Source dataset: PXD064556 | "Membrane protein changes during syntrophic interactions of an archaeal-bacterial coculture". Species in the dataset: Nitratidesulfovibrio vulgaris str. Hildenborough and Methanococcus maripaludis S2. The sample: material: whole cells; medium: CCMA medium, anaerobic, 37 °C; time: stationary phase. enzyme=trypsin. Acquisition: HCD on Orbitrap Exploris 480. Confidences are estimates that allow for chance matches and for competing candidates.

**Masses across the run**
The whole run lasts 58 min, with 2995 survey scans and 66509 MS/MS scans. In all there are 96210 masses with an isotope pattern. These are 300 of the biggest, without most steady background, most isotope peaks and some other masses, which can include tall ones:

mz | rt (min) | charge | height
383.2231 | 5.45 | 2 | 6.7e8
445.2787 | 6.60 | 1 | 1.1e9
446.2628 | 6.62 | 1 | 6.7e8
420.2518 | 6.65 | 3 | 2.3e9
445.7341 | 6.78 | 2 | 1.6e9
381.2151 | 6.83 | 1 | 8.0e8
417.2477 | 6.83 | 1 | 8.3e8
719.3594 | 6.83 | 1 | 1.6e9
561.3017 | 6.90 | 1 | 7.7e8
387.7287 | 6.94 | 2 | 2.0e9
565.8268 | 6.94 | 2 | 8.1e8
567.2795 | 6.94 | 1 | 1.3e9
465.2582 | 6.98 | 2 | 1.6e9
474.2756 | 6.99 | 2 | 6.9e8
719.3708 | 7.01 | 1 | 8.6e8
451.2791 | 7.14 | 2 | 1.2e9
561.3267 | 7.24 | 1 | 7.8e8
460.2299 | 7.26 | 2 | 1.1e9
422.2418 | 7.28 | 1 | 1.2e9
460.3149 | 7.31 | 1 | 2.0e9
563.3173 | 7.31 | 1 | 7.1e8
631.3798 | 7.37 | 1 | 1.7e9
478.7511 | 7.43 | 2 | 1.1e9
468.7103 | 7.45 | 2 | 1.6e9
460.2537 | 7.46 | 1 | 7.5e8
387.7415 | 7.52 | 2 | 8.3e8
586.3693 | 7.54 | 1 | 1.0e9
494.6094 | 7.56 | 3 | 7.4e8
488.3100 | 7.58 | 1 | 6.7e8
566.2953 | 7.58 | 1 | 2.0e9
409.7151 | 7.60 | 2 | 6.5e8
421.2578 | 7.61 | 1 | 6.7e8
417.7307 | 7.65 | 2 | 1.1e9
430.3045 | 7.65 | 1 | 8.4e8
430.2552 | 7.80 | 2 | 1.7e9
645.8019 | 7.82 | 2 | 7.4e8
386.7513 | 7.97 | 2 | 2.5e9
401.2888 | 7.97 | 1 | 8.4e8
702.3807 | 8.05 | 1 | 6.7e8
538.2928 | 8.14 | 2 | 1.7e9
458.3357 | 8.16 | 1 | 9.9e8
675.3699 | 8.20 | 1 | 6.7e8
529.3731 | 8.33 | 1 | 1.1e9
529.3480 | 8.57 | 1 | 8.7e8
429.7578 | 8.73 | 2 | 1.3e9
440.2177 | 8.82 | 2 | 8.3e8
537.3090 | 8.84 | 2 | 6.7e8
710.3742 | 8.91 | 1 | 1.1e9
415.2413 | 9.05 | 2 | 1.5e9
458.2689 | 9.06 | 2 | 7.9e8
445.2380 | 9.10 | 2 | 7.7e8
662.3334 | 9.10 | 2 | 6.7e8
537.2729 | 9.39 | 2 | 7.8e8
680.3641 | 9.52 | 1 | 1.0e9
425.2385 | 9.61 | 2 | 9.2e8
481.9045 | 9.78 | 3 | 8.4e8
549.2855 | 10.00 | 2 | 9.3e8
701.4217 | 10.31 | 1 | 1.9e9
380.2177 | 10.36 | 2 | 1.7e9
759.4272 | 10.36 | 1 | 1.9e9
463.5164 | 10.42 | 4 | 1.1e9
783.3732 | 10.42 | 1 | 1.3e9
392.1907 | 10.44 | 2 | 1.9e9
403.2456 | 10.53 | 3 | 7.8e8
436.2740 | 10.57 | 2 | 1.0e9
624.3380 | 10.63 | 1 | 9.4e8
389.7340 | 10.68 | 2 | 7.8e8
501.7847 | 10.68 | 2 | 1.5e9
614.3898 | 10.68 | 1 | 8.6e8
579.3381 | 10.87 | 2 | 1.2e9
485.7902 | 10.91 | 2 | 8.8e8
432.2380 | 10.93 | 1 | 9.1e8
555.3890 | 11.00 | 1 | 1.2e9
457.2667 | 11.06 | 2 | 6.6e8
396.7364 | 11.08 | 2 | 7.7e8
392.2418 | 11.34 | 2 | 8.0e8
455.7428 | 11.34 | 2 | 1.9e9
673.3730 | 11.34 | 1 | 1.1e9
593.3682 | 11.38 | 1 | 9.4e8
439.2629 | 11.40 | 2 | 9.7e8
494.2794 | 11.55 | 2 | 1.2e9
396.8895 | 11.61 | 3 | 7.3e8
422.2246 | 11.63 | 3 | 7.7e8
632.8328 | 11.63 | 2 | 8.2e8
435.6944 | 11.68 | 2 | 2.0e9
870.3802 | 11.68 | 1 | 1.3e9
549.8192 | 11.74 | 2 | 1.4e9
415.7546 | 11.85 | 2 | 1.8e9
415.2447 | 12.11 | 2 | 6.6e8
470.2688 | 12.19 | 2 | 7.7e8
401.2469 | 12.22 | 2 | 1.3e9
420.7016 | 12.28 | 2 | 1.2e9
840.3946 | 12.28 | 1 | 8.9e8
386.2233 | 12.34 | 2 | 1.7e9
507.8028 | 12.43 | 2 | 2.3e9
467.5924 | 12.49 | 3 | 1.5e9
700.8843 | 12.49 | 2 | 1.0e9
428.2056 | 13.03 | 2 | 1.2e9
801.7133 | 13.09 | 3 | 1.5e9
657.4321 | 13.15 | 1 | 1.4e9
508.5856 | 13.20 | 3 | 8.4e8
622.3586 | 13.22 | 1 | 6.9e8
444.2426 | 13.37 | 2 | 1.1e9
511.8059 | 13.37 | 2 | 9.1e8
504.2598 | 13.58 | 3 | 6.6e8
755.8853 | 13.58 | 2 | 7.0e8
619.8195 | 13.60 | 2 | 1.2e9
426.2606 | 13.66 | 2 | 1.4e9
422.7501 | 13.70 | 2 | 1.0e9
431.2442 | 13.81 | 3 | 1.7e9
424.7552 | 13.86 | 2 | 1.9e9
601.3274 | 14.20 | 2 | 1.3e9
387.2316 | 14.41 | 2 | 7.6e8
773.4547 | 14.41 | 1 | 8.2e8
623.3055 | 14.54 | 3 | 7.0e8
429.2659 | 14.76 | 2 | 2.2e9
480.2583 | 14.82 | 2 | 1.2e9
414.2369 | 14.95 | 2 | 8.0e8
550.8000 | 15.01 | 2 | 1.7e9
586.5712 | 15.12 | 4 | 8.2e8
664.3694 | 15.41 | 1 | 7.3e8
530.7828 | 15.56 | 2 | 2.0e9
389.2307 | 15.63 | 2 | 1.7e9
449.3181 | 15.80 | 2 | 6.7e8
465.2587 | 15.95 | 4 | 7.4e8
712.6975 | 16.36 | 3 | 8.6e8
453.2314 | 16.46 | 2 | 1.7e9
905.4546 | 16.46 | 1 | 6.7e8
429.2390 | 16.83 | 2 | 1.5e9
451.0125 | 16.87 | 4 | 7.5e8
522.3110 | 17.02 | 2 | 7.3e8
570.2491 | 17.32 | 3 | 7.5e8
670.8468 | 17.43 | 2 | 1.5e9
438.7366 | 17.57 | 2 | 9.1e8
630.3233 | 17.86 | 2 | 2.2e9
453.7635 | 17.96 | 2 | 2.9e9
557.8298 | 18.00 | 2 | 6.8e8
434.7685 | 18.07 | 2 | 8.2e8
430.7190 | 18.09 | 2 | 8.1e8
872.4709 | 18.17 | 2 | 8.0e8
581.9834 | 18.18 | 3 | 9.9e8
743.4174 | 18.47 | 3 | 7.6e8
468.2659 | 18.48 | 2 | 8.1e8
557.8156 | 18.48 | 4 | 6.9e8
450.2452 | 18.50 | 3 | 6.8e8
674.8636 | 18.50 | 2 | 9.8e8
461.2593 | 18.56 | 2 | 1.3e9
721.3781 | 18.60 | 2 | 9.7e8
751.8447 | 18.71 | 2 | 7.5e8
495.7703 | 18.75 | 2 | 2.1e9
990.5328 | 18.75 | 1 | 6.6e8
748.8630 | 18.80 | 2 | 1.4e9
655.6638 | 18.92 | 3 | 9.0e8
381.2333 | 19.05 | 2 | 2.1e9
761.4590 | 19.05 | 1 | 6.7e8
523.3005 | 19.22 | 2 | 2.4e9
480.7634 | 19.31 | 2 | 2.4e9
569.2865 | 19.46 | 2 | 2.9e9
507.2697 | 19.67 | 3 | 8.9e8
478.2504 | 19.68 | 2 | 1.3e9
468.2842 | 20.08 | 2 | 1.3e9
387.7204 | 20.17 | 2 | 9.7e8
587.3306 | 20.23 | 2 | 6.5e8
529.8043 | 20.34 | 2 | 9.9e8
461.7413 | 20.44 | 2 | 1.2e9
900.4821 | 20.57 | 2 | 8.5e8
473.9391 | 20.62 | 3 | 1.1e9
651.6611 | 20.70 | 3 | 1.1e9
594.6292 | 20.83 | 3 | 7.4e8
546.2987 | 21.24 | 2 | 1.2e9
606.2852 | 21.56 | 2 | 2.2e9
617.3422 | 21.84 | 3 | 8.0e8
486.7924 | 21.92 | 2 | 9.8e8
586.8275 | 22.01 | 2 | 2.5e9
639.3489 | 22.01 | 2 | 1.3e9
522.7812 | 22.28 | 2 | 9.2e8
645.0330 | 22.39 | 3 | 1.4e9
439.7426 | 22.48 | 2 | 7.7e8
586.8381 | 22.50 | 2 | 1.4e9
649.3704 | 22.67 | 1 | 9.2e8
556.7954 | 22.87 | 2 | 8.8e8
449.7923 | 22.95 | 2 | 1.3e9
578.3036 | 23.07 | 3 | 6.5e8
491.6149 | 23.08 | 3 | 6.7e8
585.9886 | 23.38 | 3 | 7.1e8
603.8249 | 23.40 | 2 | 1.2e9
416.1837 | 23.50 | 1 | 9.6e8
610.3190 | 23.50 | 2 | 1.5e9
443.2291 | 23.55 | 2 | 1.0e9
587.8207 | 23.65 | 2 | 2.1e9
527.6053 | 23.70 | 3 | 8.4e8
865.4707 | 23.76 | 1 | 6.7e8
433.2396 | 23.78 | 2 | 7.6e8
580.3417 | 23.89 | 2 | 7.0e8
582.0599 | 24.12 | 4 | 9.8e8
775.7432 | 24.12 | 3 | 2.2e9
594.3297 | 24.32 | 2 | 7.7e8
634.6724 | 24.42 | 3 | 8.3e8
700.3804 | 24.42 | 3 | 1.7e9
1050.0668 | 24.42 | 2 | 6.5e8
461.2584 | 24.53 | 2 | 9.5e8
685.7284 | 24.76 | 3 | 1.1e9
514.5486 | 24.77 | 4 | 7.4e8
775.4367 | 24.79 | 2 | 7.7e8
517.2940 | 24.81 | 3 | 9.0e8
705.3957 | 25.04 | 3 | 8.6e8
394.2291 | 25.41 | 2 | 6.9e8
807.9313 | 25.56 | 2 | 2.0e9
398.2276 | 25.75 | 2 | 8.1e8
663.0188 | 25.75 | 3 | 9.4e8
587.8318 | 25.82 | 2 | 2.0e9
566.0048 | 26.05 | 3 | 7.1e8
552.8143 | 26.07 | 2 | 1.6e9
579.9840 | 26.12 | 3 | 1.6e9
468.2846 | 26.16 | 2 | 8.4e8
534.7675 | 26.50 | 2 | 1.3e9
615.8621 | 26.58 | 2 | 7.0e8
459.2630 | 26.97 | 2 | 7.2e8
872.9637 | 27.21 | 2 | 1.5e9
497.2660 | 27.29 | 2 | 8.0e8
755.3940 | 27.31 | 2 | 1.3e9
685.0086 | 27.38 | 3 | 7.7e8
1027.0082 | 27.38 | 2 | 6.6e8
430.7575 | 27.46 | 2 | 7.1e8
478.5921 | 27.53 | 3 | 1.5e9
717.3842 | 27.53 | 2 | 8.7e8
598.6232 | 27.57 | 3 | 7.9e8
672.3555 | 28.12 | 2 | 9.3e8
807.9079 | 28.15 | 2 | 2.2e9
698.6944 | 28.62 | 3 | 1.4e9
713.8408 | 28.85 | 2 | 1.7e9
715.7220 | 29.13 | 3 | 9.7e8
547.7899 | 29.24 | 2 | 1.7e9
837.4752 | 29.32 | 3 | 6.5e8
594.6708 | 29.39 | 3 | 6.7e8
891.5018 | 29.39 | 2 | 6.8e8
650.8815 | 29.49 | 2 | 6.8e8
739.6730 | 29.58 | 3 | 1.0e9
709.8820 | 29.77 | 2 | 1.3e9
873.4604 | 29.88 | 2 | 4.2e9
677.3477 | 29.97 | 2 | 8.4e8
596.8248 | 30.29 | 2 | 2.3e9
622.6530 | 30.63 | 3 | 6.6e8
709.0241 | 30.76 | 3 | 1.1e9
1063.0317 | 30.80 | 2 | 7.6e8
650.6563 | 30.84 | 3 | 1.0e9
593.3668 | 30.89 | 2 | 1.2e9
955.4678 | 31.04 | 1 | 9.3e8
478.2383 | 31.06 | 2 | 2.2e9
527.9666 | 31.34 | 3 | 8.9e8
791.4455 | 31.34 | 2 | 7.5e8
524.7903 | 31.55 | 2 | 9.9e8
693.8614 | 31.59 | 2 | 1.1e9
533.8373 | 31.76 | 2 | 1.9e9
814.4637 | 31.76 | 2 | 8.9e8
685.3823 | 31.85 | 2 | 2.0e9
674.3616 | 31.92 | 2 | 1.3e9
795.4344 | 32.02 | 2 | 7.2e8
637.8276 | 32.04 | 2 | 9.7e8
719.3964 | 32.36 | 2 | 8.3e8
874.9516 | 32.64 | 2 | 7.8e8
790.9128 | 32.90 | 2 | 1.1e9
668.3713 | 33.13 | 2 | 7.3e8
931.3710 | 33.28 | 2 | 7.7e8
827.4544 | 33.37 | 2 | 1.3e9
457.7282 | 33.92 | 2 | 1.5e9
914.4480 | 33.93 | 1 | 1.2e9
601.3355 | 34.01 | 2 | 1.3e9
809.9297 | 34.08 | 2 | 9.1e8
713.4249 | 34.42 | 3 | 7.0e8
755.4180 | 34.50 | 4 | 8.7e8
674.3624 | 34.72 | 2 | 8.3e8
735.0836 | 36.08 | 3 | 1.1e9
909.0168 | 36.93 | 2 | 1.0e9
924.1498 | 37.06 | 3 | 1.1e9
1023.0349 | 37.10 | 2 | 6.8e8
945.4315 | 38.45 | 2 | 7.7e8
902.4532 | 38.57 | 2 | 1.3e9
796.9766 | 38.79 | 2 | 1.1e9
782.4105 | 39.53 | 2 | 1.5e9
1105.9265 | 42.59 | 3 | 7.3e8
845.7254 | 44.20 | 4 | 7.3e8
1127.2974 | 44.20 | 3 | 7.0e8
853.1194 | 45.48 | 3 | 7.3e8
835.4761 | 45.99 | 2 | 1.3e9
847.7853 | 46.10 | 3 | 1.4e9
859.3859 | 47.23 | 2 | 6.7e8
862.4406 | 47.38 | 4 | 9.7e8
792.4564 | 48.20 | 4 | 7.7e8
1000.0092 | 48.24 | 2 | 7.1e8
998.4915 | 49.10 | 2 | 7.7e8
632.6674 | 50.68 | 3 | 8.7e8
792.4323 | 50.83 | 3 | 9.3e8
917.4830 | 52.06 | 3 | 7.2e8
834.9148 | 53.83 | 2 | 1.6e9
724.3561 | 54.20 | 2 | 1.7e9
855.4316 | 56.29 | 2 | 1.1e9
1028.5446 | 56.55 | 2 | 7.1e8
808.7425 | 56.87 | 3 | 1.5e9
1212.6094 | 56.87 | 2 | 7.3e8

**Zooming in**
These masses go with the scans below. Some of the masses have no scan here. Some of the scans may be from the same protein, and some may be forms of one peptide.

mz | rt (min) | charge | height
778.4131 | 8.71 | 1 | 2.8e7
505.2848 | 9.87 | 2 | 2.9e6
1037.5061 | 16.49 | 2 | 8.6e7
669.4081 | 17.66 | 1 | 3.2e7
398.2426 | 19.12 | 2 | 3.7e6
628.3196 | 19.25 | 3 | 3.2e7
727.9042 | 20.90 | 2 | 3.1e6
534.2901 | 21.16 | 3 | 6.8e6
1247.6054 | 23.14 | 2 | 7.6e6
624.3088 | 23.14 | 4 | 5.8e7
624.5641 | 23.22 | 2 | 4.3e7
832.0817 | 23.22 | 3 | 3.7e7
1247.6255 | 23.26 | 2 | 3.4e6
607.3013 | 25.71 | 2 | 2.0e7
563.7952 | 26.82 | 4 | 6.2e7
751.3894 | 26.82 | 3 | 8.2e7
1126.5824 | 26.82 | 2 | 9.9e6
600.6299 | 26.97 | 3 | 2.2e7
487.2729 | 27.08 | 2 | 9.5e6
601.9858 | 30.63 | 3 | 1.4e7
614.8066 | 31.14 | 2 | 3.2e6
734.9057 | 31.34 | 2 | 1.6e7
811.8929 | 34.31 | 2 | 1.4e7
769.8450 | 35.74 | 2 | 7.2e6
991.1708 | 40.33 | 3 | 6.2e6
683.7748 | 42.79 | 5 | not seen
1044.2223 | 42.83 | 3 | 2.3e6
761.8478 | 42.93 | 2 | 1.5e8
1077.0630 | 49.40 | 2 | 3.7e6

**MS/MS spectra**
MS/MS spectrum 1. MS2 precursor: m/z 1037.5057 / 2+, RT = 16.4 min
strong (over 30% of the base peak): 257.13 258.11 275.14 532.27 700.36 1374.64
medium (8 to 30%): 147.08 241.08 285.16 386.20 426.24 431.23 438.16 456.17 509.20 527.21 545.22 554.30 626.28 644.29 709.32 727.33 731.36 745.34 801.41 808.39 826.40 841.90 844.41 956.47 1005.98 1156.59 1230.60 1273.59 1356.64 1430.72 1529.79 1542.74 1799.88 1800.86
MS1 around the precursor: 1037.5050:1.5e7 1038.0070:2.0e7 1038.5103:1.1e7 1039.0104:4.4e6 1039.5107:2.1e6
Identified fragments:
y1+	147.08
y2+	275.14
y4+	431.23
y5+	532.27
y7+	700.36
y8+	801.41
y12+	1230.60
y14+	1430.72
y15+	1529.79
b6+	545.22
b7+	644.29
b8+	745.34
b9+	844.41
b13+	1273.59
b14+	1374.64
b16+	1542.74
b19+	1799.88
y2-H2O+	257.13
y2-NH3+	258.11
b5-H2O+	456.17
b6-H2O+	527.21
b7-H2O+	626.28
b8-H2O+	727.33
b9-H2O+	826.40
b14-H2O+	1356.64
b18-H2O++	841.90
GVQ internal	285.16
TGVQ internal	386.20
PATGV internal	426.24
PATGVQ internal	554.30
Peptide call: EGDATAVTVKGDETPATGVQQ, almost certain
Protein: Hydrogenase, CooX subunit, putative (DVU_2289, Q729R0, Nitratidesulfovibrio vulgaris)

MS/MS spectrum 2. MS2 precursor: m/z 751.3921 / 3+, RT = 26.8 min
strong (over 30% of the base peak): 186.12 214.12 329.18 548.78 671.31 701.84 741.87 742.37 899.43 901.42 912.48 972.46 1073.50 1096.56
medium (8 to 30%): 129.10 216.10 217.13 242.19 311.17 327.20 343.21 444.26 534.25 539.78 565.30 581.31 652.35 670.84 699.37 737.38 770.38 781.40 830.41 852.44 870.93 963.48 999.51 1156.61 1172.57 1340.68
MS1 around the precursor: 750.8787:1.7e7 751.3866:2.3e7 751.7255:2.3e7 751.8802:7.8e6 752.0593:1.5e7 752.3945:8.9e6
Identified fragments:
y3+	343.21
y4+	444.26
y5+	581.31
y6+	652.35
y7+	781.40
y8+	852.44
y9+	999.51
y10+	1096.56
y10++	548.78
y12+	1340.68
y12++	670.84
y16++	870.93
y17++	899.43
y18++	963.48
b2+	214.12
b3+	327.20
b9+	912.48
b11+	1156.61
y10-H2O++	539.78
y14-NH3++	770.38
a2+	186.12
LK internal	242.19
Peptide call: NVLKGPSTDPFPFAEAHTPAR, almost certain
Protein: Hydrogenase, CooX subunit, putative (DVU_2289, Q729R0, Nitratidesulfovibrio vulgaris)
Probably mixed in: QSLVTAMVHNMNR [z=2] - b2+ 216.10, b3+ 329.18, y4+ 534.25, y5+ 671.31, y7+ 901.42, y8+ 972.46, y9+ 1073.50, y10+ 1172.57

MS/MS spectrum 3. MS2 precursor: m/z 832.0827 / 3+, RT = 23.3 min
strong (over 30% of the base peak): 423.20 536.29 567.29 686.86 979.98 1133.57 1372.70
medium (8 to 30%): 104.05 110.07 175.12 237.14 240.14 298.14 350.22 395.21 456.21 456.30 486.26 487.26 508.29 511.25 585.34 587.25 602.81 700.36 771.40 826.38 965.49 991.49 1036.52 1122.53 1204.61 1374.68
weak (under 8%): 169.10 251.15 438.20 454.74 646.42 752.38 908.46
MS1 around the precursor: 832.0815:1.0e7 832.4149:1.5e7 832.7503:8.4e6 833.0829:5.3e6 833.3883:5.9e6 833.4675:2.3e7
Identified fragments:
y1+	175.12
y4+	456.30
y5+	585.34
y6+	700.36
y7+	771.40
y8+	908.46
y8++	454.74
y9+	965.49
y10+	1036.52
y11+	1133.57
y11++	567.29
y12+	1204.61
y12++	602.81
y14+	1372.70
y14++	686.86
y15++	752.38
y20++	979.98
b4+	423.20
b5+	536.29
b10+	991.49
b11+	1122.53
a4+	395.21
a5+	508.29
PA internal	169.10
VH internal	237.14
PAA internal	240.14
HI internal	251.15
PEA internal	298.14
VHI internal	350.22
PEASA internal	456.21
PEASAM internal	587.25
M immonium	104.05
H immonium	110.07
Peptide call: ADVHIPEASAMPAAPAGHADEPAIR, almost certain
Protein: Hydrogenase, CooX subunit, putative (DVU_2289, Q729R0, Nitratidesulfovibrio vulgaris)

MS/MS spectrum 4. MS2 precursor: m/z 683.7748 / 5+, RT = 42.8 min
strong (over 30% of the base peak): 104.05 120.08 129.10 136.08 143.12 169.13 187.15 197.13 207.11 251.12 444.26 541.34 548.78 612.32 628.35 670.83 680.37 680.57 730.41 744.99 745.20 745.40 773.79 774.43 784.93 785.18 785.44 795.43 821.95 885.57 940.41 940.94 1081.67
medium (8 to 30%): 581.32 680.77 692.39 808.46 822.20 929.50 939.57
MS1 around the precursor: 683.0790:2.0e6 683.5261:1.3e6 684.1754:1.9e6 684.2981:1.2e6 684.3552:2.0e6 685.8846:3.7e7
Relative to scan 2, this peptide measures about 1162.68 Da heavier. Recurring here: scan 2's y4+, y5+ and y10++.
Identified fragments:
y4+	444.26
y5+	581.32
y10++	548.78
b19+++	692.39
a2+	251.12
precursor-NH3^5	680.37
M immonium	104.05
F immonium	120.08
precursor-NH3^5 iso1	680.57
precursor-NH3^5 iso2	680.77
Peptide call: MFGFLKVLARNVLKGPSTDPFPFAEAHTPAR, about even
Protein: Hydrogenase, CooX subunit, putative (DVU_2289, Q729R0, Nitratidesulfovibrio vulgaris), if the peptide is right

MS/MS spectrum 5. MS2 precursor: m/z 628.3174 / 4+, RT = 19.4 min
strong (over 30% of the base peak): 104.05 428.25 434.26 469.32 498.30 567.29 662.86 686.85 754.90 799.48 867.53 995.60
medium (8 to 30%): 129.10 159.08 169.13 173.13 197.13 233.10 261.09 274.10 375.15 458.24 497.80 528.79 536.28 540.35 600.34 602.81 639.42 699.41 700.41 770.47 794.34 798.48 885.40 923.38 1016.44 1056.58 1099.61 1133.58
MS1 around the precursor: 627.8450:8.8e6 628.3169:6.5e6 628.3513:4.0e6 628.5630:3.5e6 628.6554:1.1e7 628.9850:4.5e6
Relative to scan 3, this peptide measures about 16.01 Da heavier. Recurring here: scan 3's b5+, y11+, y11++, y12++ and y14++.
Identified fragments:
y11+	1133.58
y11++	567.29
y12++	602.81
y14++	686.85
y14+++	458.24
b5+	536.28
a2+	159.08
M immonium	104.05
Peptide call: ADVHIPEASAM(ox)PAAPAGHADEPAIR, about even
Protein: Hydrogenase, CooX subunit, putative (DVU_2289, Q729R0, Nitratidesulfovibrio vulgaris), if the peptide is right
Probably mixed in: TGDTPSPQTMPMVAPPKK [z=3] - b3+ 274.10, b4+ 375.15, y4+ 469.32, y5+ 540.35, y6+ 639.42, y7+ 770.47, b9+ 885.40, b10+ 1016.44, y10+ 1099.61

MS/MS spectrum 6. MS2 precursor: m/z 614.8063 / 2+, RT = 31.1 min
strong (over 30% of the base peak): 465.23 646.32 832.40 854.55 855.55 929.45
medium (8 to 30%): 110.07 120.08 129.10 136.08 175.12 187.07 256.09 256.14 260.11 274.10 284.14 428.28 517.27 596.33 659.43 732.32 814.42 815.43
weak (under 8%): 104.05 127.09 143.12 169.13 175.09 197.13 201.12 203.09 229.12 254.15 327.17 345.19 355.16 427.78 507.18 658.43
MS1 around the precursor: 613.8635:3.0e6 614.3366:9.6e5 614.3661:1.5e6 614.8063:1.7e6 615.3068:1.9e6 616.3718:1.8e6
Identified fragments:
y1+	175.12
y4+	517.27
y5+	646.32
y6+	832.40
y7+	929.45
y7++	465.23
b2+	187.07
LD-CO internal	201.12
LD internal	229.12
PW-CO internal	256.14
PW internal	284.14
Peptide call: EGIPWENLDR, almost certain
Protein: Yip1 domain-containing protein (DVU_0859, Q72DS0, Nitratidesulfovibrio vulgaris)

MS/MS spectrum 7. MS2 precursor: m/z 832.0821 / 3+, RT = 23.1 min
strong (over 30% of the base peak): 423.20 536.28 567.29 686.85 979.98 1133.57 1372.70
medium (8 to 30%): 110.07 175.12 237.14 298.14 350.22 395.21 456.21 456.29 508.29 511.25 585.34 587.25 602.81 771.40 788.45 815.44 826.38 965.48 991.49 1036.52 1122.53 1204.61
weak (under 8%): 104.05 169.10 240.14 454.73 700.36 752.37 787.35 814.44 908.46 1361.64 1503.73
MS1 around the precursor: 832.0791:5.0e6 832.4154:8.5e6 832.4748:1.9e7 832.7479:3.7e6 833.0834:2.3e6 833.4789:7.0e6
Same precursor as scan 3 and at about the same time. The peaks in common include that scan's y11+, y11++, y12+, y12++, y14+, y14++, y15++ and y20++.
Identified fragments:
y1+	175.12
y4+	456.29
y5+	585.34
y6+	700.36
y7+	771.40
y8+	908.46
y8++	454.73
y9+	965.48
y10+	1036.52
y11+	1133.57
y11++	567.29
y12+	1204.61
y12++	602.81
y14+	1372.70
y14++	686.85
y15++	752.37
y20++	979.98
b4+	423.20
b5+	536.28
b10+	991.49
b11+	1122.53
b14+	1361.64
a4+	395.21
a5+	508.29
PA internal	169.10
VH internal	237.14
PAA internal	240.14
PEA internal	298.14
VHI internal	350.22
PEASA internal	456.21
PEASAM internal	587.25
M immonium	104.05
H immonium	110.07
Peptide call: ADVHIPEASAMPAAPAGHADEPAIR, almost certain
Protein: Hydrogenase, CooX subunit, putative (DVU_2289, Q729R0, Nitratidesulfovibrio vulgaris)

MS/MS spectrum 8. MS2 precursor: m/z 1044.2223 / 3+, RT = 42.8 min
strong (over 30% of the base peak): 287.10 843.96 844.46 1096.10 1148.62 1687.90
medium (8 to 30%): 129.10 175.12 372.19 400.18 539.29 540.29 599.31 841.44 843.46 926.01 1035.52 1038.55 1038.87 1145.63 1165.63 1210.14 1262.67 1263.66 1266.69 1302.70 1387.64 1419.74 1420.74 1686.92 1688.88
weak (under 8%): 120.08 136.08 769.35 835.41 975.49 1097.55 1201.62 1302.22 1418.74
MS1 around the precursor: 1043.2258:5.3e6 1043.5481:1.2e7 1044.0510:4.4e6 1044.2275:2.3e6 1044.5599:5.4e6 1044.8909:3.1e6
Identified fragments:
y1+	175.12
y16++	926.01
y19++	1096.10
y20++	1145.63
y21++	1210.14
y22++	1266.69
y23++	1302.22
b6+	599.31
b8+	841.44
b11+	1165.63
y21-NH3++	1201.62
precursor-NH3+++	1038.55
Y immonium	136.08
Peptide call: AVVEEALEVPQDYEVQLVLAIGHPAERR, highly likely
Protein: Nitroreductase family protein (DVU_1617, Q72BL8, Nitratidesulfovibrio vulgaris)

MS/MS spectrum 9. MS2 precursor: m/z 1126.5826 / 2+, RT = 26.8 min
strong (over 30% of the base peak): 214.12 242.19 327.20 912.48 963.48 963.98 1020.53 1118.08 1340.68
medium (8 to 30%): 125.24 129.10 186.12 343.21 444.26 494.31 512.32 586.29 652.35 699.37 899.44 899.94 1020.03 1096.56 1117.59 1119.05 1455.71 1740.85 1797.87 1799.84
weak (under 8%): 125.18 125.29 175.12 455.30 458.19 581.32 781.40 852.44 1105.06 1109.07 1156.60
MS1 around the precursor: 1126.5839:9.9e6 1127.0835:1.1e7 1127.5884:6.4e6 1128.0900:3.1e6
Same neutral mass as scan 2, at another charge and at about the same time. The peaks in common include that scan's y4+, y5+, y6+, y7+, y10+, y12+, y17++ and y18++.
Identified fragments:
y1+	175.12
y3+	343.21
y4+	444.26
y5+	581.32
y6+	652.35
y7+	781.40
y10+	1096.56
y12+	1340.68
y13+	1455.71
y16+	1740.85
y17+	1797.87
y17++	899.44
y18++	963.48
y19++	1020.03
b2+	214.12
b3+	327.20
b4+	455.30
b5+	512.32
b9+	912.48
b11+	1156.60
b5-H2O+	494.31
a2+	186.12
precursor-NH3++	1118.08
LK internal	242.19
y17++ iso1	899.94
y18++ iso1	963.98
y19++ iso1	1020.53
Peptide call: NVLKGPSTDPFPFAEAHTPAR, almost certain
Protein: Hydrogenase, CooX subunit, putative (DVU_2289, Q729R0, Nitratidesulfovibrio vulgaris)

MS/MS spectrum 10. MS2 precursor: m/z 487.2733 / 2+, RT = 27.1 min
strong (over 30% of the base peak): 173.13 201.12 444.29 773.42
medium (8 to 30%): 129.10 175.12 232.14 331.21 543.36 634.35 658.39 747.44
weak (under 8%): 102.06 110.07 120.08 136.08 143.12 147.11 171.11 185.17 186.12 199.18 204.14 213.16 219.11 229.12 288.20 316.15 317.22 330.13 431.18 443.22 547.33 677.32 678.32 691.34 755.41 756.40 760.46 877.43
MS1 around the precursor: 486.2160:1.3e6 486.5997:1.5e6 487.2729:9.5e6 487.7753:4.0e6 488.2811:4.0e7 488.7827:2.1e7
Identified fragments:
y1+	175.12
y2+	232.14
y3+	331.21
y4+	444.29
y5+	543.36
y6+	658.39
y7+	773.42
b2+	201.12
b3+	316.15
b4+	431.18
y7-H2O+	755.41
a2+	173.13
VL-CO internal	185.17
VL internal	213.16
LD internal	229.12
DDV internal	330.13
LDDV internal	443.22
Peptide call: SLDDVLVGR, almost certain
Protein: Nitroreductase family protein (DVU_1617, Q72BL8, Nitratidesulfovibrio vulgaris)

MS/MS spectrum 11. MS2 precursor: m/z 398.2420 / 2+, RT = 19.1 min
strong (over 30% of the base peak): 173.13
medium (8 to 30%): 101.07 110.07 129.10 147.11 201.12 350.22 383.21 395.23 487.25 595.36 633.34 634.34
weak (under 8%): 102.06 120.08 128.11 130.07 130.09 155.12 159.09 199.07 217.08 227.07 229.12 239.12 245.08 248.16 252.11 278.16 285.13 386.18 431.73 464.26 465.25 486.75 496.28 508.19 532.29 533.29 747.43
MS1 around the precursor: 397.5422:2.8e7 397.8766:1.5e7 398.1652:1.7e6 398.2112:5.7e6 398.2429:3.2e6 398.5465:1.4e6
Identified fragments:
y3+	383.21
y4+	496.28
y5+	595.36
b2+	201.12
y2-NH3+	229.12
a2+	173.13
HN internal	252.11
VIH internal	350.22
VIHN internal	464.26
H immonium	110.07
Peptide call: TVVIHNI, more likely than not
Protein: Lactaldehyde dehydrogenase (MMP1487, Q6LX65, Methanococcus maripaludis) (or a close relative), if the peptide is right

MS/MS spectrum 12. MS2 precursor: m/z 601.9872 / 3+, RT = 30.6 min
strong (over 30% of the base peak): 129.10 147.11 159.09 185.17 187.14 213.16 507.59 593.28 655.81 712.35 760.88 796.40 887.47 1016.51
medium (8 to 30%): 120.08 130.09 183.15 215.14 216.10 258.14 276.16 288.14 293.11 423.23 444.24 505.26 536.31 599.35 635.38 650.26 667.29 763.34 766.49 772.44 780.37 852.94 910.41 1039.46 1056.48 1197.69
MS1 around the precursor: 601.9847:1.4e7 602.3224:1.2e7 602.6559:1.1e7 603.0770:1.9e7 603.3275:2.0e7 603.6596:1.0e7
Identified fragments:
y7++	505.26
y10++	655.81
y11++	712.35
y12++	760.88
y12+++	507.59
y13++	796.40
y14++	852.94
b2+	213.16
a2+	185.17
W immonium	159.09
Peptide call: VLAPLGEDESIRYWR, highly likely
Protein: Nitroreductase family protein (DVU_1617, Q72BL8, Nitratidesulfovibrio vulgaris)

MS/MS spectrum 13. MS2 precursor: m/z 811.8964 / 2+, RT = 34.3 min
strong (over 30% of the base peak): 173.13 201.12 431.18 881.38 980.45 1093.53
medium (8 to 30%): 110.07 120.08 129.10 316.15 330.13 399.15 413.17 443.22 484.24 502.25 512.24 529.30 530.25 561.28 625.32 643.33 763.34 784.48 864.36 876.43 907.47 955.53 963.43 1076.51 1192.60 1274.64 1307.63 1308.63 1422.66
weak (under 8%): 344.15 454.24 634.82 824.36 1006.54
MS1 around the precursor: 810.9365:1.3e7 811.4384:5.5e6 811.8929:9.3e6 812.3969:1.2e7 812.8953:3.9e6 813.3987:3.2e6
Compared with scan 10, this peptide measures about 649.25 Da heavier. Recurring here: that scan's b2+, b3+ and b4+. Moved by the same mass: that scan's y1+ to 824.36 (y7+ here), y2+ to 881.38 (y8+ here), y3+ to 980.45 (y9+ here), y4+ to 1093.53 (y10+ here), y5+ to 1192.60 (y11+ here).
Identified fragments:
y7+	824.36
y8+	881.38
y9+	980.45
y10+	1093.53
y11+	1192.60
y12+	1307.63
y13+	1422.66
b2+	201.12
b3+	316.15
b4+	431.18
b5+	530.25
b6+	643.33
b9+	955.53
b12+	1274.64
y8-NH3+	864.36
y9-NH3+	963.43
y10-NH3+	1076.51
b4-H2O+	413.17
b5-H2O+	512.24
b6-H2O+	625.32
a2+	173.13
a5+	502.25
DDV internal	330.13
LDD internal	344.15
LDDV internal	443.22
F immonium	120.08
Peptide call: SLDDVLVGRFGDSNE, almost certain
Protein: Nitroreductase family protein (DVU_1617, Q72BL8, Nitratidesulfovibrio vulgaris)
Probably mixed in: LHERLEEVFDSGFLSDGPMTR [z=3] - y5+ 561.28, y7+ 763.34, y8+ 876.43, b7+ 907.47, b8+ 1006.54

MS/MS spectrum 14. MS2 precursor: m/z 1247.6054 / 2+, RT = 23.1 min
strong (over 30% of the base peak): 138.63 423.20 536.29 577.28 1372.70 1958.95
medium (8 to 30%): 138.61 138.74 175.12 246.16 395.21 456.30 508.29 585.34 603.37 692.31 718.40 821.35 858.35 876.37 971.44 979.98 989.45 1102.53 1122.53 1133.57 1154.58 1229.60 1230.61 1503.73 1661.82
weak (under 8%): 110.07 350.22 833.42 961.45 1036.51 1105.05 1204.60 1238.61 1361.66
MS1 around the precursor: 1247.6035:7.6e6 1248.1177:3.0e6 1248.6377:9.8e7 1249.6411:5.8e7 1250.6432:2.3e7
The same neutral mass as scan 7, in a different charge state and at about the same time. Shared peaks include scan 7's y1+, y4+, y5+, y10+, y11+, y12+, y14+ and y20++.
Identified fragments:
y1+	175.12
y4+	456.30
y5+	585.34
y10+	1036.51
y11+	1133.57
y12+	1204.60
y14+	1372.70
y15+	1503.73
y17+	1661.82
y20+	1958.95
y20++	979.98
y22++	1105.05
y23++	1154.58
b4+	423.20
b5+	536.29
b8+	833.42
b11+	1122.53
b14+	1361.66
a4+	395.21
a5+	508.29
precursor-H2O++	1238.61
VHI internal	350.22
H immonium	110.07
Peptide call: ADVHIPEASAMPAAPAGHADEPAIR, highly likely
Protein: Hydrogenase, CooX subunit, putative (DVU_2289, Q729R0, Nitratidesulfovibrio vulgaris)

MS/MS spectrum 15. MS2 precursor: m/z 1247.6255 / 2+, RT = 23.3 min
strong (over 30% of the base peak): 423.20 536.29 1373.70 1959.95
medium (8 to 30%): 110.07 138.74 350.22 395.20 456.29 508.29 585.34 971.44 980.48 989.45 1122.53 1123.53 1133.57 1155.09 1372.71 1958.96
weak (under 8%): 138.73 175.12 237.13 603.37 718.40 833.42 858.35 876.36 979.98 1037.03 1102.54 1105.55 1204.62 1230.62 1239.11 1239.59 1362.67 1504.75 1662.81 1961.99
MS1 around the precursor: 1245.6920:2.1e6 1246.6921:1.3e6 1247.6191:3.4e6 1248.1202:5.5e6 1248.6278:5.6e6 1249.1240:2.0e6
Same neutral mass as scan 3, at another charge and at about the same time. Recurring here: scan 3's b11+, y1+, y4+, y5+, y11+, y12+, y14+ and y20++.
Identified fragments:
y1+	175.12
y4+	456.29
y5+	585.34
y11+	1133.57
y12+	1204.62
y14+	1372.71
y20+	1958.96
y20++	979.98
b4+	423.20
b5+	536.29
b8+	833.42
b11+	1122.53
a4+	395.20
a5+	508.29
precursor-NH3++	1239.11
VH internal	237.13
VHI internal	350.22
H immonium	110.07
b11+ iso1	1123.53
y14+ iso1	1373.70
Peptide call: ADVHIPEASAMPAAPAGHADEPAIR, highly likely
Protein: Hydrogenase, CooX subunit, putative (DVU_2289, Q729R0, Nitratidesulfovibrio vulgaris)

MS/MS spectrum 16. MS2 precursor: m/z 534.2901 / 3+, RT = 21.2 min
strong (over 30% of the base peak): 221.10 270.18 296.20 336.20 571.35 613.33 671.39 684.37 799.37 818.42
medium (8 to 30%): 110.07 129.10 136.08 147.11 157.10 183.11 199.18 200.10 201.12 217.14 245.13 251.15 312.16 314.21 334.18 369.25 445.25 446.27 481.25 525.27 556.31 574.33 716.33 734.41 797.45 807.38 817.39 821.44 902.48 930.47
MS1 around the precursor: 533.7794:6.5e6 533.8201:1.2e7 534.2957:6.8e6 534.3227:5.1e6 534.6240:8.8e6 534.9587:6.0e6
Identified fragments:
y4+	446.27
y5+	574.33
y6+	671.39
y6++	336.20
b7+	817.39
b8+	930.47
b7-H2O+	799.37
a8+	902.48
Peptide call: FRDPEATIPQAVTR, highly likely
Protein: Yip1 domain-containing protein (DVU_0859, Q72DS0, Nitratidesulfovibrio vulgaris)

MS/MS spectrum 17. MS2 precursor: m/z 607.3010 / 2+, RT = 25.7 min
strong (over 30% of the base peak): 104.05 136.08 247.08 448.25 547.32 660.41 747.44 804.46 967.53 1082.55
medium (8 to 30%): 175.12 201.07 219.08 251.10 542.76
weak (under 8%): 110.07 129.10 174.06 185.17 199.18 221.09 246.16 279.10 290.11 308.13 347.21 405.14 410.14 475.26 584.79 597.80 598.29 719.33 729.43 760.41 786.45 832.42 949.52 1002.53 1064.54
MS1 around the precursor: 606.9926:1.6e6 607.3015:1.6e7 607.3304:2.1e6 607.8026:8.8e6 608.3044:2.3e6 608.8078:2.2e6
Identified fragments:
y1+	175.12
y2+	246.16
y3+	347.21
y4+	448.25
y5+	547.32
y6+	660.41
y7+	747.44
y8+	804.46
y9+	967.53
y10+	1082.55
b2+	247.08
b3+	410.14
y7-H2O+	729.43
y8-H2O+	786.45
y9-H2O+	949.52
y9-H2O++	475.26
y10-H2O+	1064.54
a2+	219.08
precursor-H2O++	598.29
YG internal	221.09
DY-CO internal	251.10
DY internal	279.10
YGS-H2O internal	290.11
YGS internal	308.13
M immonium	104.05
Y immonium	136.08
Peptide call: MDYGSLVTTAR, almost certain
Protein: Nitroreductase family protein (DVU_1617, Q72BL8, Nitratidesulfovibrio vulgaris)

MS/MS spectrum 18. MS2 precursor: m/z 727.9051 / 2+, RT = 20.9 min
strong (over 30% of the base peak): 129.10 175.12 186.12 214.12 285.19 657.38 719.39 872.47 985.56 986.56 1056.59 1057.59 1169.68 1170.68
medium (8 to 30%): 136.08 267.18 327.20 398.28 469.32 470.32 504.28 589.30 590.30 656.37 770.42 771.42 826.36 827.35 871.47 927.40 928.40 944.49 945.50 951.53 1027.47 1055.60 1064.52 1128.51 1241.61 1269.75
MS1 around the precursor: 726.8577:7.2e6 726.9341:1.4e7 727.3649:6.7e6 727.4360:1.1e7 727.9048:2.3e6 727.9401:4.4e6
Identified fragments:
y1+	175.12
y4+	504.28
b9+	951.53
precursor-NH3++	719.39
Peptide call: RVLAPLGEDESIR, about even
Protein: Nitroreductase family protein (DVU_1617, Q72BL8, Nitratidesulfovibrio vulgaris), if the peptide is right
Probably mixed in: GKVIALTNPGVEVR [z=2] - b2+ 186.12, b3+ 285.19, b5+ 469.32, y6+ 656.37, y7+ 770.42, y8+ 871.47

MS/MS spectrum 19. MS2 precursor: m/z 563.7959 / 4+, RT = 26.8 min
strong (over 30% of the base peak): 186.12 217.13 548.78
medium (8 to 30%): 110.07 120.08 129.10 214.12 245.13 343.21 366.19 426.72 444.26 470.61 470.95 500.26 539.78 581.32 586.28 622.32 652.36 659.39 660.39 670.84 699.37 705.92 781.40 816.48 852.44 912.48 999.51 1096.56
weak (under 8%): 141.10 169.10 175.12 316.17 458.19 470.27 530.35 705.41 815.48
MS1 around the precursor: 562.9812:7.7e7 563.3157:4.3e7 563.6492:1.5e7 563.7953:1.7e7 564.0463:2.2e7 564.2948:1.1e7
The same neutral mass as scan 2, at another charge and at about the same time. Recurring here: scan 2's y5+, y6+, y7+, y8+, y9+, y10+, y10++ and y12++.
Identified fragments:
y1+	175.12
y3+	343.21
y4+	444.26
y5+	581.32
y6+	652.36
y7+	781.40
y8+	852.44
y8++	426.72
y9+	999.51
y9++	500.26
y10+	1096.56
y10++	548.78
y10+++	366.19
y11++	622.32
y12++	670.84
b2+	214.12
b9+	912.48
y10-H2O++	539.78
a2+	186.12
PA-CO internal	141.10
PA internal	169.10
PF-CO internal	217.13
PF internal	245.13
PFA internal	316.17
H immonium	110.07
F immonium	120.08
Peptide call: NVLKGPSTDPFPFAEAHTPAR, almost certain
Protein: Hydrogenase, CooX subunit, putative (DVU_2289, Q729R0, Nitratidesulfovibrio vulgaris)
Probably mixed in: FMHGLTLAGVELNRK [z=3] - y4+ 530.35, b5+ 586.28, y5+ 659.39, y7+ 815.48

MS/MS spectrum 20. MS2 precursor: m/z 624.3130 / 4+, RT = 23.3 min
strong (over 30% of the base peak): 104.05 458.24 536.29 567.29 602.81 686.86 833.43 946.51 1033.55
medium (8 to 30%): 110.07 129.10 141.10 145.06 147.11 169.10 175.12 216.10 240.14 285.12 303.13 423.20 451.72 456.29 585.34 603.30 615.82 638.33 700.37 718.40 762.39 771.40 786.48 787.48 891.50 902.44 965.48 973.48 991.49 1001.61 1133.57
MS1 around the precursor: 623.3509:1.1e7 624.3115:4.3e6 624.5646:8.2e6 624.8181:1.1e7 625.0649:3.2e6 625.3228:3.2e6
The same neutral mass as scan 7, at another charge and at about the same time. The peaks in common include scan 7's y5+, y6+, y7+, y9+, y11+, y11++, y12++ and y14++.
Identified fragments:
y1+	175.12
y4+	456.29
y5+	585.34
y6+	700.37
y7+	771.40
y9+	965.48
y11+	1133.57
y11++	567.29
y12++	602.81
y13++	638.33
y14++	686.86
y14+++	458.24
b4+	423.20
b5+	536.29
b10+	991.49
b9-H2O+	902.44
b9-H2O++	451.72
b10-H2O+	973.48
PA-CO internal	141.10
PA internal	169.10
PAA internal	240.14
M immonium	104.05
H immonium	110.07
Peptide call: ADVHIPEASAMPAAPAGHADEPAIR, almost certain
Protein: Hydrogenase, CooX subunit, putative (DVU_2289, Q729R0, Nitratidesulfovibrio vulgaris)
Probably mixed in: SGASIDDTELIK [z=2] - b2+ 145.06, y1+ 147.11, b3+ 216.10, b4+ 303.13, y6+ 718.40, y7+ 833.43, y8+ 946.51, y9+ 1033.55

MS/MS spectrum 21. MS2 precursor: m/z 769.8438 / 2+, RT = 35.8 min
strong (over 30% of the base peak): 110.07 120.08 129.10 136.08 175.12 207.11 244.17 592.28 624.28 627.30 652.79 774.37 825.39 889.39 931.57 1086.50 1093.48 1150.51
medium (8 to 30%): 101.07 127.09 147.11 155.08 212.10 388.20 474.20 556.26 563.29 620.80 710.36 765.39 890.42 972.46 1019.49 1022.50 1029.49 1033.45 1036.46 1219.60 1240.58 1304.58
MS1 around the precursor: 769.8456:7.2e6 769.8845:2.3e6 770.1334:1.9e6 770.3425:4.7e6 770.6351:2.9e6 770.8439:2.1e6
Identified fragments:
y1+	175.12
y4+	556.26
y5+	627.30
y6+	774.37
y7+	889.39
y8+	1036.46
y9+	1093.48
y10+	1150.51
y11++	624.28
y12+	1304.58
y12++	652.79
y6-CH4SO+	710.36
y7-CH4SO+	825.39
y8-CH4SO+	972.46
y9-CH4SO+	1029.49
y10-CH4SO+	1086.50
y11-CH4SO++	592.28
y12-CH4SO+	1240.58
y12-CH4SO++	620.80
a2+	207.11
GP-CO internal	127.09
GP internal	155.08
GPG internal	212.10
PGGFD internal	474.20
F immonium	120.08
Y immonium	136.08
Peptide call: AYGPGGFDFASFM(ox)R, almost certain
Protein: Hydrogenase, CooX subunit, putative (DVU_2289, Q729R0, Nitratidesulfovibrio vulgaris)

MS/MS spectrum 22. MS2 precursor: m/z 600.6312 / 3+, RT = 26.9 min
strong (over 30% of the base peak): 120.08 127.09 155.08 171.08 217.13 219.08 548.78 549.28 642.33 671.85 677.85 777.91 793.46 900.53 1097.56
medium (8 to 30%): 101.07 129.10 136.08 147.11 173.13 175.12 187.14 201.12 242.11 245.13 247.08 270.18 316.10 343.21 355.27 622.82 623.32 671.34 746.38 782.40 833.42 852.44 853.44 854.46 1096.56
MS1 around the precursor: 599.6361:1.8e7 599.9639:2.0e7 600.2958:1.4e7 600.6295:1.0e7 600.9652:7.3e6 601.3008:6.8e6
Identified fragments:
y1+	175.12
y3+	343.21
y8+	852.44
y10+	1096.56
y10++	548.78
b2+	155.08
b3+	242.11
a2+	127.09
F immonium	120.08
y10++ iso1	549.28
y8+ iso1	853.44
y10+ iso1	1097.56
Peptide call: GPSTDPFPFAEAHTPAR with an M+2 precursor, more likely than not
Protein: Hydrogenase, CooX subunit, putative (DVU_2289, Q729R0, Nitratidesulfovibrio vulgaris), if the peptide is right

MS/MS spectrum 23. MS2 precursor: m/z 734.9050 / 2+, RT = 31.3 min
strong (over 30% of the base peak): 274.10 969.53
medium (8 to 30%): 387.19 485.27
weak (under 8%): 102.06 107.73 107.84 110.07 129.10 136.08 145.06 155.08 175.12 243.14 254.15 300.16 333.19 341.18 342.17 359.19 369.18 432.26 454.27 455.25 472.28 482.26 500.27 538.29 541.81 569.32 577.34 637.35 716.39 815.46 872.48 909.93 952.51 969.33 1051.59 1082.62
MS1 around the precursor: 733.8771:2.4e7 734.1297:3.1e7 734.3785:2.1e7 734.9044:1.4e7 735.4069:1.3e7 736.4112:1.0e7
Identified fragments: none
Peptide call: unassigned

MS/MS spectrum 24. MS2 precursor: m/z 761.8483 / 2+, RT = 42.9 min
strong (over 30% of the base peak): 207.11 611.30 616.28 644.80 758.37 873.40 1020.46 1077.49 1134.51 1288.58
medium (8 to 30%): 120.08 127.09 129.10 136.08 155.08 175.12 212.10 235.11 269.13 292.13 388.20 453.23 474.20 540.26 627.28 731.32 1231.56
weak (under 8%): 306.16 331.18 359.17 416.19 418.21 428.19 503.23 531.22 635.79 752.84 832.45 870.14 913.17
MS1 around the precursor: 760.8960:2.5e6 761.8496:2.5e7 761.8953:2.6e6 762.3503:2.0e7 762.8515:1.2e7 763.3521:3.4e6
Against scan 21, the neutral mass is about 15.99 Da lighter. Recurring here: scan 21's y1+. Moved by the same mass: scan 21's y4+ to 540.26, y5+ to 611.30, y6+ to 758.37, y7+ to 873.40, y8+ to 1020.46.
Identified fragments:
y1+	175.12
y2+	306.16
y3+	453.23
y4+	540.26
y5+	611.30
y6+	758.37
y7+	873.40
y8+	1020.46
y9+	1077.49
y10+	1134.51
y11+	1231.56
y11++	616.28
y12+	1288.58
y12++	644.80
b2+	235.11
b3+	292.13
b6+	503.23
y12-H2O++	635.79
b5-H2O+	428.19
a2+	207.11
precursor-H2O++	752.84
GP-CO internal	127.09
GP internal	155.08
GPG internal	212.10
GPGG internal	269.13
PGGF internal	359.17
PGGFD internal	474.20
F immonium	120.08
Y immonium	136.08
Peptide call: AYGPGGFDFASFMR, almost certain
Protein: Hydrogenase, CooX subunit, putative (DVU_2289, Q729R0, Nitratidesulfovibrio vulgaris)

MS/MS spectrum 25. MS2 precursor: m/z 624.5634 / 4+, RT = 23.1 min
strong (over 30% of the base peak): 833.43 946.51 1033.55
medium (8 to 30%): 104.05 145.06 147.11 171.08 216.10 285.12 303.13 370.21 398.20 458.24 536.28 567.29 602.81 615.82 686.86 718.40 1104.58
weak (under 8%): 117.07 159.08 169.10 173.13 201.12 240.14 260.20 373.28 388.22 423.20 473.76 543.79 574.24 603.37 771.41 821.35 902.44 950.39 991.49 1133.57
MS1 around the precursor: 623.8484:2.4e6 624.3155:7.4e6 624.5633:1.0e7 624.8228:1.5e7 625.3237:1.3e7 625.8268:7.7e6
Identified fragments:
y7+	771.41
y11+	1133.57
y11++	567.29
y12++	602.81
y14++	686.86
y14+++	458.24
b4+	423.20
b5+	536.28
b10+	991.49
b9-H2O+	902.44
a2+	159.08
PAA internal	240.14
M immonium	104.05
Peptide call: ADVHIPEASAMPAAPAGHADEPAIR with an M+1 precursor, highly likely
Protein: Hydrogenase, CooX subunit, putative (DVU_2289, Q729R0, Nitratidesulfovibrio vulgaris)

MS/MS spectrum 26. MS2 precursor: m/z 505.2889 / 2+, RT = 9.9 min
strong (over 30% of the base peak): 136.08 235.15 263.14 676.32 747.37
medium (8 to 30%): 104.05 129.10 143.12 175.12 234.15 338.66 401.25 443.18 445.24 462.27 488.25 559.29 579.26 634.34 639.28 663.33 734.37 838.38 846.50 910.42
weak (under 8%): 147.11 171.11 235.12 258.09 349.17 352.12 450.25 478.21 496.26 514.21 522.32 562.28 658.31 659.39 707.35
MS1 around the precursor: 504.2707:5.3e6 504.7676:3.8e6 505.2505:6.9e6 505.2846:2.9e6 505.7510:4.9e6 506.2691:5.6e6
Identified fragments:
y1+	147.11
y5+	634.34
y7+	846.50
b2+	263.14
y1-H2O+	129.10
a2+	235.15
Y immonium	136.08
Peptide call: YVIEETKK, about even
Protein: Lactaldehyde dehydrogenase (MMP1487, Q6LX65, Methanococcus maripaludis), if the peptide is right
Probably mixed in: VYAPTEDSK [z=2] - y2+ 234.15, y3+ 349.17, y4+ 478.21, y5+ 579.26, y6+ 676.32, y8+ 910.42

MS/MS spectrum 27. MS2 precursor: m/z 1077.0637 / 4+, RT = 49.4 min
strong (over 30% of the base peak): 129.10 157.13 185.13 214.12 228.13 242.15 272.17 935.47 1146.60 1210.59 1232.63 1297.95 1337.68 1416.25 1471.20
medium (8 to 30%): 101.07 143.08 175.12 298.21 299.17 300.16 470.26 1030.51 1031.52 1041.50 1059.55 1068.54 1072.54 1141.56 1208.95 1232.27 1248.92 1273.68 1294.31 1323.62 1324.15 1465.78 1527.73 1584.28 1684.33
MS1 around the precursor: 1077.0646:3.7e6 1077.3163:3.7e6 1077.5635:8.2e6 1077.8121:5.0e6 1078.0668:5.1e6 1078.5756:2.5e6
Identified fragments: none
Peptide call: not identified

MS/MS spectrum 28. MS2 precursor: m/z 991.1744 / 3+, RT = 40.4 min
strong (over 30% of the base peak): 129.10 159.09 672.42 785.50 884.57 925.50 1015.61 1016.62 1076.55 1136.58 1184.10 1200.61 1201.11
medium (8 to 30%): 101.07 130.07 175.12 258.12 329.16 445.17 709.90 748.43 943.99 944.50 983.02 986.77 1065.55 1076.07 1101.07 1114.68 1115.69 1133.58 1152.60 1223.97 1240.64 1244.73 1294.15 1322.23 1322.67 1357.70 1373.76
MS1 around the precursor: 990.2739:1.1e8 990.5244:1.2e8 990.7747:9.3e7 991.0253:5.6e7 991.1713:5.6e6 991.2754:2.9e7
Identified fragments:
y1+	175.12
y14++	748.43
y18++	925.50
y19++	983.02
y20++	1076.07
y21++	1133.58
y22++	1184.10
y23++	1240.64
y25++	1357.70
b2+	258.12
b3+	329.16
W immonium	159.09
Peptide call: WAAYLTDWDGPAEPERPAGYVGILAPR, highly likely
Protein: Nitroreductase family protein (DVU_1617, Q72BL8, Nitratidesulfovibrio vulgaris)
Probably mixed in: KYNVTLSLGDGLRPGAGADAGDAAQWEEVMVLGQLAKR [z=4] - y6+ 672.42, y7+ 785.50, y8+ 884.57, y9+ 1015.61, y10+ 1114.68

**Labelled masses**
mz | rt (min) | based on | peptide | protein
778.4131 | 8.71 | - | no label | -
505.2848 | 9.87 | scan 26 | YVIEETKK (uncertain) | MMP1487, if the peptide is right
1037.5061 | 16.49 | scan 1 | EGDATAVTVKGDETPATGVQQ | Hydrogenase, CooX subunit, putative (Q729R0)
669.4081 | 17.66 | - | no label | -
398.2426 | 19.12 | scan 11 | TVVIHNI (uncertain) | MMP1487 (or a close relative), if the peptide is right
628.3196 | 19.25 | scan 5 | ADVHIPEASAM(ox)PAAPAGHADEPAIR (uncertain) | Hydrogenase, CooX subunit, putative (Q729R0), if the peptide is right
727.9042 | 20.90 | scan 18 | RVLAPLGEDESIR (uncertain) | Nitroreductase family protein (Q72BL8), if the peptide is right
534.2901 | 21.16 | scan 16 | FRDPEATIPQAVTR | Yip1 domain-containing protein (Q72DS0)
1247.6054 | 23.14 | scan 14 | ADVHIPEASAMPAAPAGHADEPAIR | Hydrogenase, CooX subunit, putative (Q729R0)
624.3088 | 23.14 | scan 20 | ADVHIPEASAMPAAPAGHADEPAIR | Hydrogenase, CooX subunit, putative (Q729R0)
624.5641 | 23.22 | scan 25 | ADVHIPEASAMPAAPAGHADEPAIR with an M+1 precursor | Hydrogenase, CooX subunit, putative (Q729R0)
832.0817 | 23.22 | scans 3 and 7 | ADVHIPEASAMPAAPAGHADEPAIR | Hydrogenase, CooX subunit, putative (Q729R0)
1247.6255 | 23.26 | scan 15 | ADVHIPEASAMPAAPAGHADEPAIR | Hydrogenase, CooX subunit, putative (Q729R0)
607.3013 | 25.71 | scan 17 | MDYGSLVTTAR | Nitroreductase family protein (Q72BL8)
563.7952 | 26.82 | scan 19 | NVLKGPSTDPFPFAEAHTPAR | Hydrogenase, CooX subunit, putative (Q729R0)
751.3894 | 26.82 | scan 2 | NVLKGPSTDPFPFAEAHTPAR | Hydrogenase, CooX subunit, putative (Q729R0)
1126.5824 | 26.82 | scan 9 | NVLKGPSTDPFPFAEAHTPAR | Hydrogenase, CooX subunit, putative (Q729R0)
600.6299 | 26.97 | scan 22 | GPSTDPFPFAEAHTPAR with an M+2 precursor (uncertain) | Hydrogenase, CooX subunit, putative (Q729R0), if the peptide is right
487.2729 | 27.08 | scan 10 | SLDDVLVGR | Nitroreductase family protein (Q72BL8)
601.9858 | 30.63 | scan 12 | VLAPLGEDESIRYWR | Nitroreductase family protein (Q72BL8)
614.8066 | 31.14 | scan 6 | EGIPWENLDR | Yip1 domain-containing protein (Q72DS0)
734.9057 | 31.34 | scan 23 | no label | -
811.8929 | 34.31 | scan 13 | SLDDVLVGRFGDSNE | Nitroreductase family protein (Q72BL8)
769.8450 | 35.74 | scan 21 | AYGPGGFDFASFM(ox)R | Hydrogenase, CooX subunit, putative (Q729R0)
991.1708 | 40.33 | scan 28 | WAAYLTDWDGPAEPERPAGYVGILAPR | Nitroreductase family protein (Q72BL8)
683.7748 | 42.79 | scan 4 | MFGFLKVLARNVLKGPSTDPFPFAEAHTPAR (uncertain) | Hydrogenase, CooX subunit, putative (Q729R0), if the peptide is right
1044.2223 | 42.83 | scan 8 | AVVEEALEVPQDYEVQLVLAIGHPAERR | Nitroreductase family protein (Q72BL8)
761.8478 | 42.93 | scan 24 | AYGPGGFDFASFMR | Hydrogenase, CooX subunit, putative (Q729R0)
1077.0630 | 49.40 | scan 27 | no label | -

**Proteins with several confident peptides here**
- Scans 1, 2, 3, 7, 9, 14, 15, 19, 20, 21, 24 and 25: 4 peptides of Hydrogenase, CooX subunit, putative (DVU_2289, Q729R0, Nitratidesulfovibrio vulgaris). These scans cover residues 11-31, 140-153 and 166-211 of its 211 residues. Scans 4, 5 and 22 may belong here too.
- Scans 6 and 16: 2 peptides of Yip1 domain-containing protein (DVU_0859, Q72DS0, Nitratidesulfovibrio vulgaris). These scans cover residues 102-115 and 286-295 of its 491 residues.
- Scans 8, 10, 12, 13, 17 and 28: 6 peptides of Nitroreductase family protein (DVU_1617, Q72BL8, Nitratidesulfovibrio vulgaris). These scans cover residues 1-11, 66-92, 129-171 and 183-197 of its 197 residues. Scan 18 may belong here too.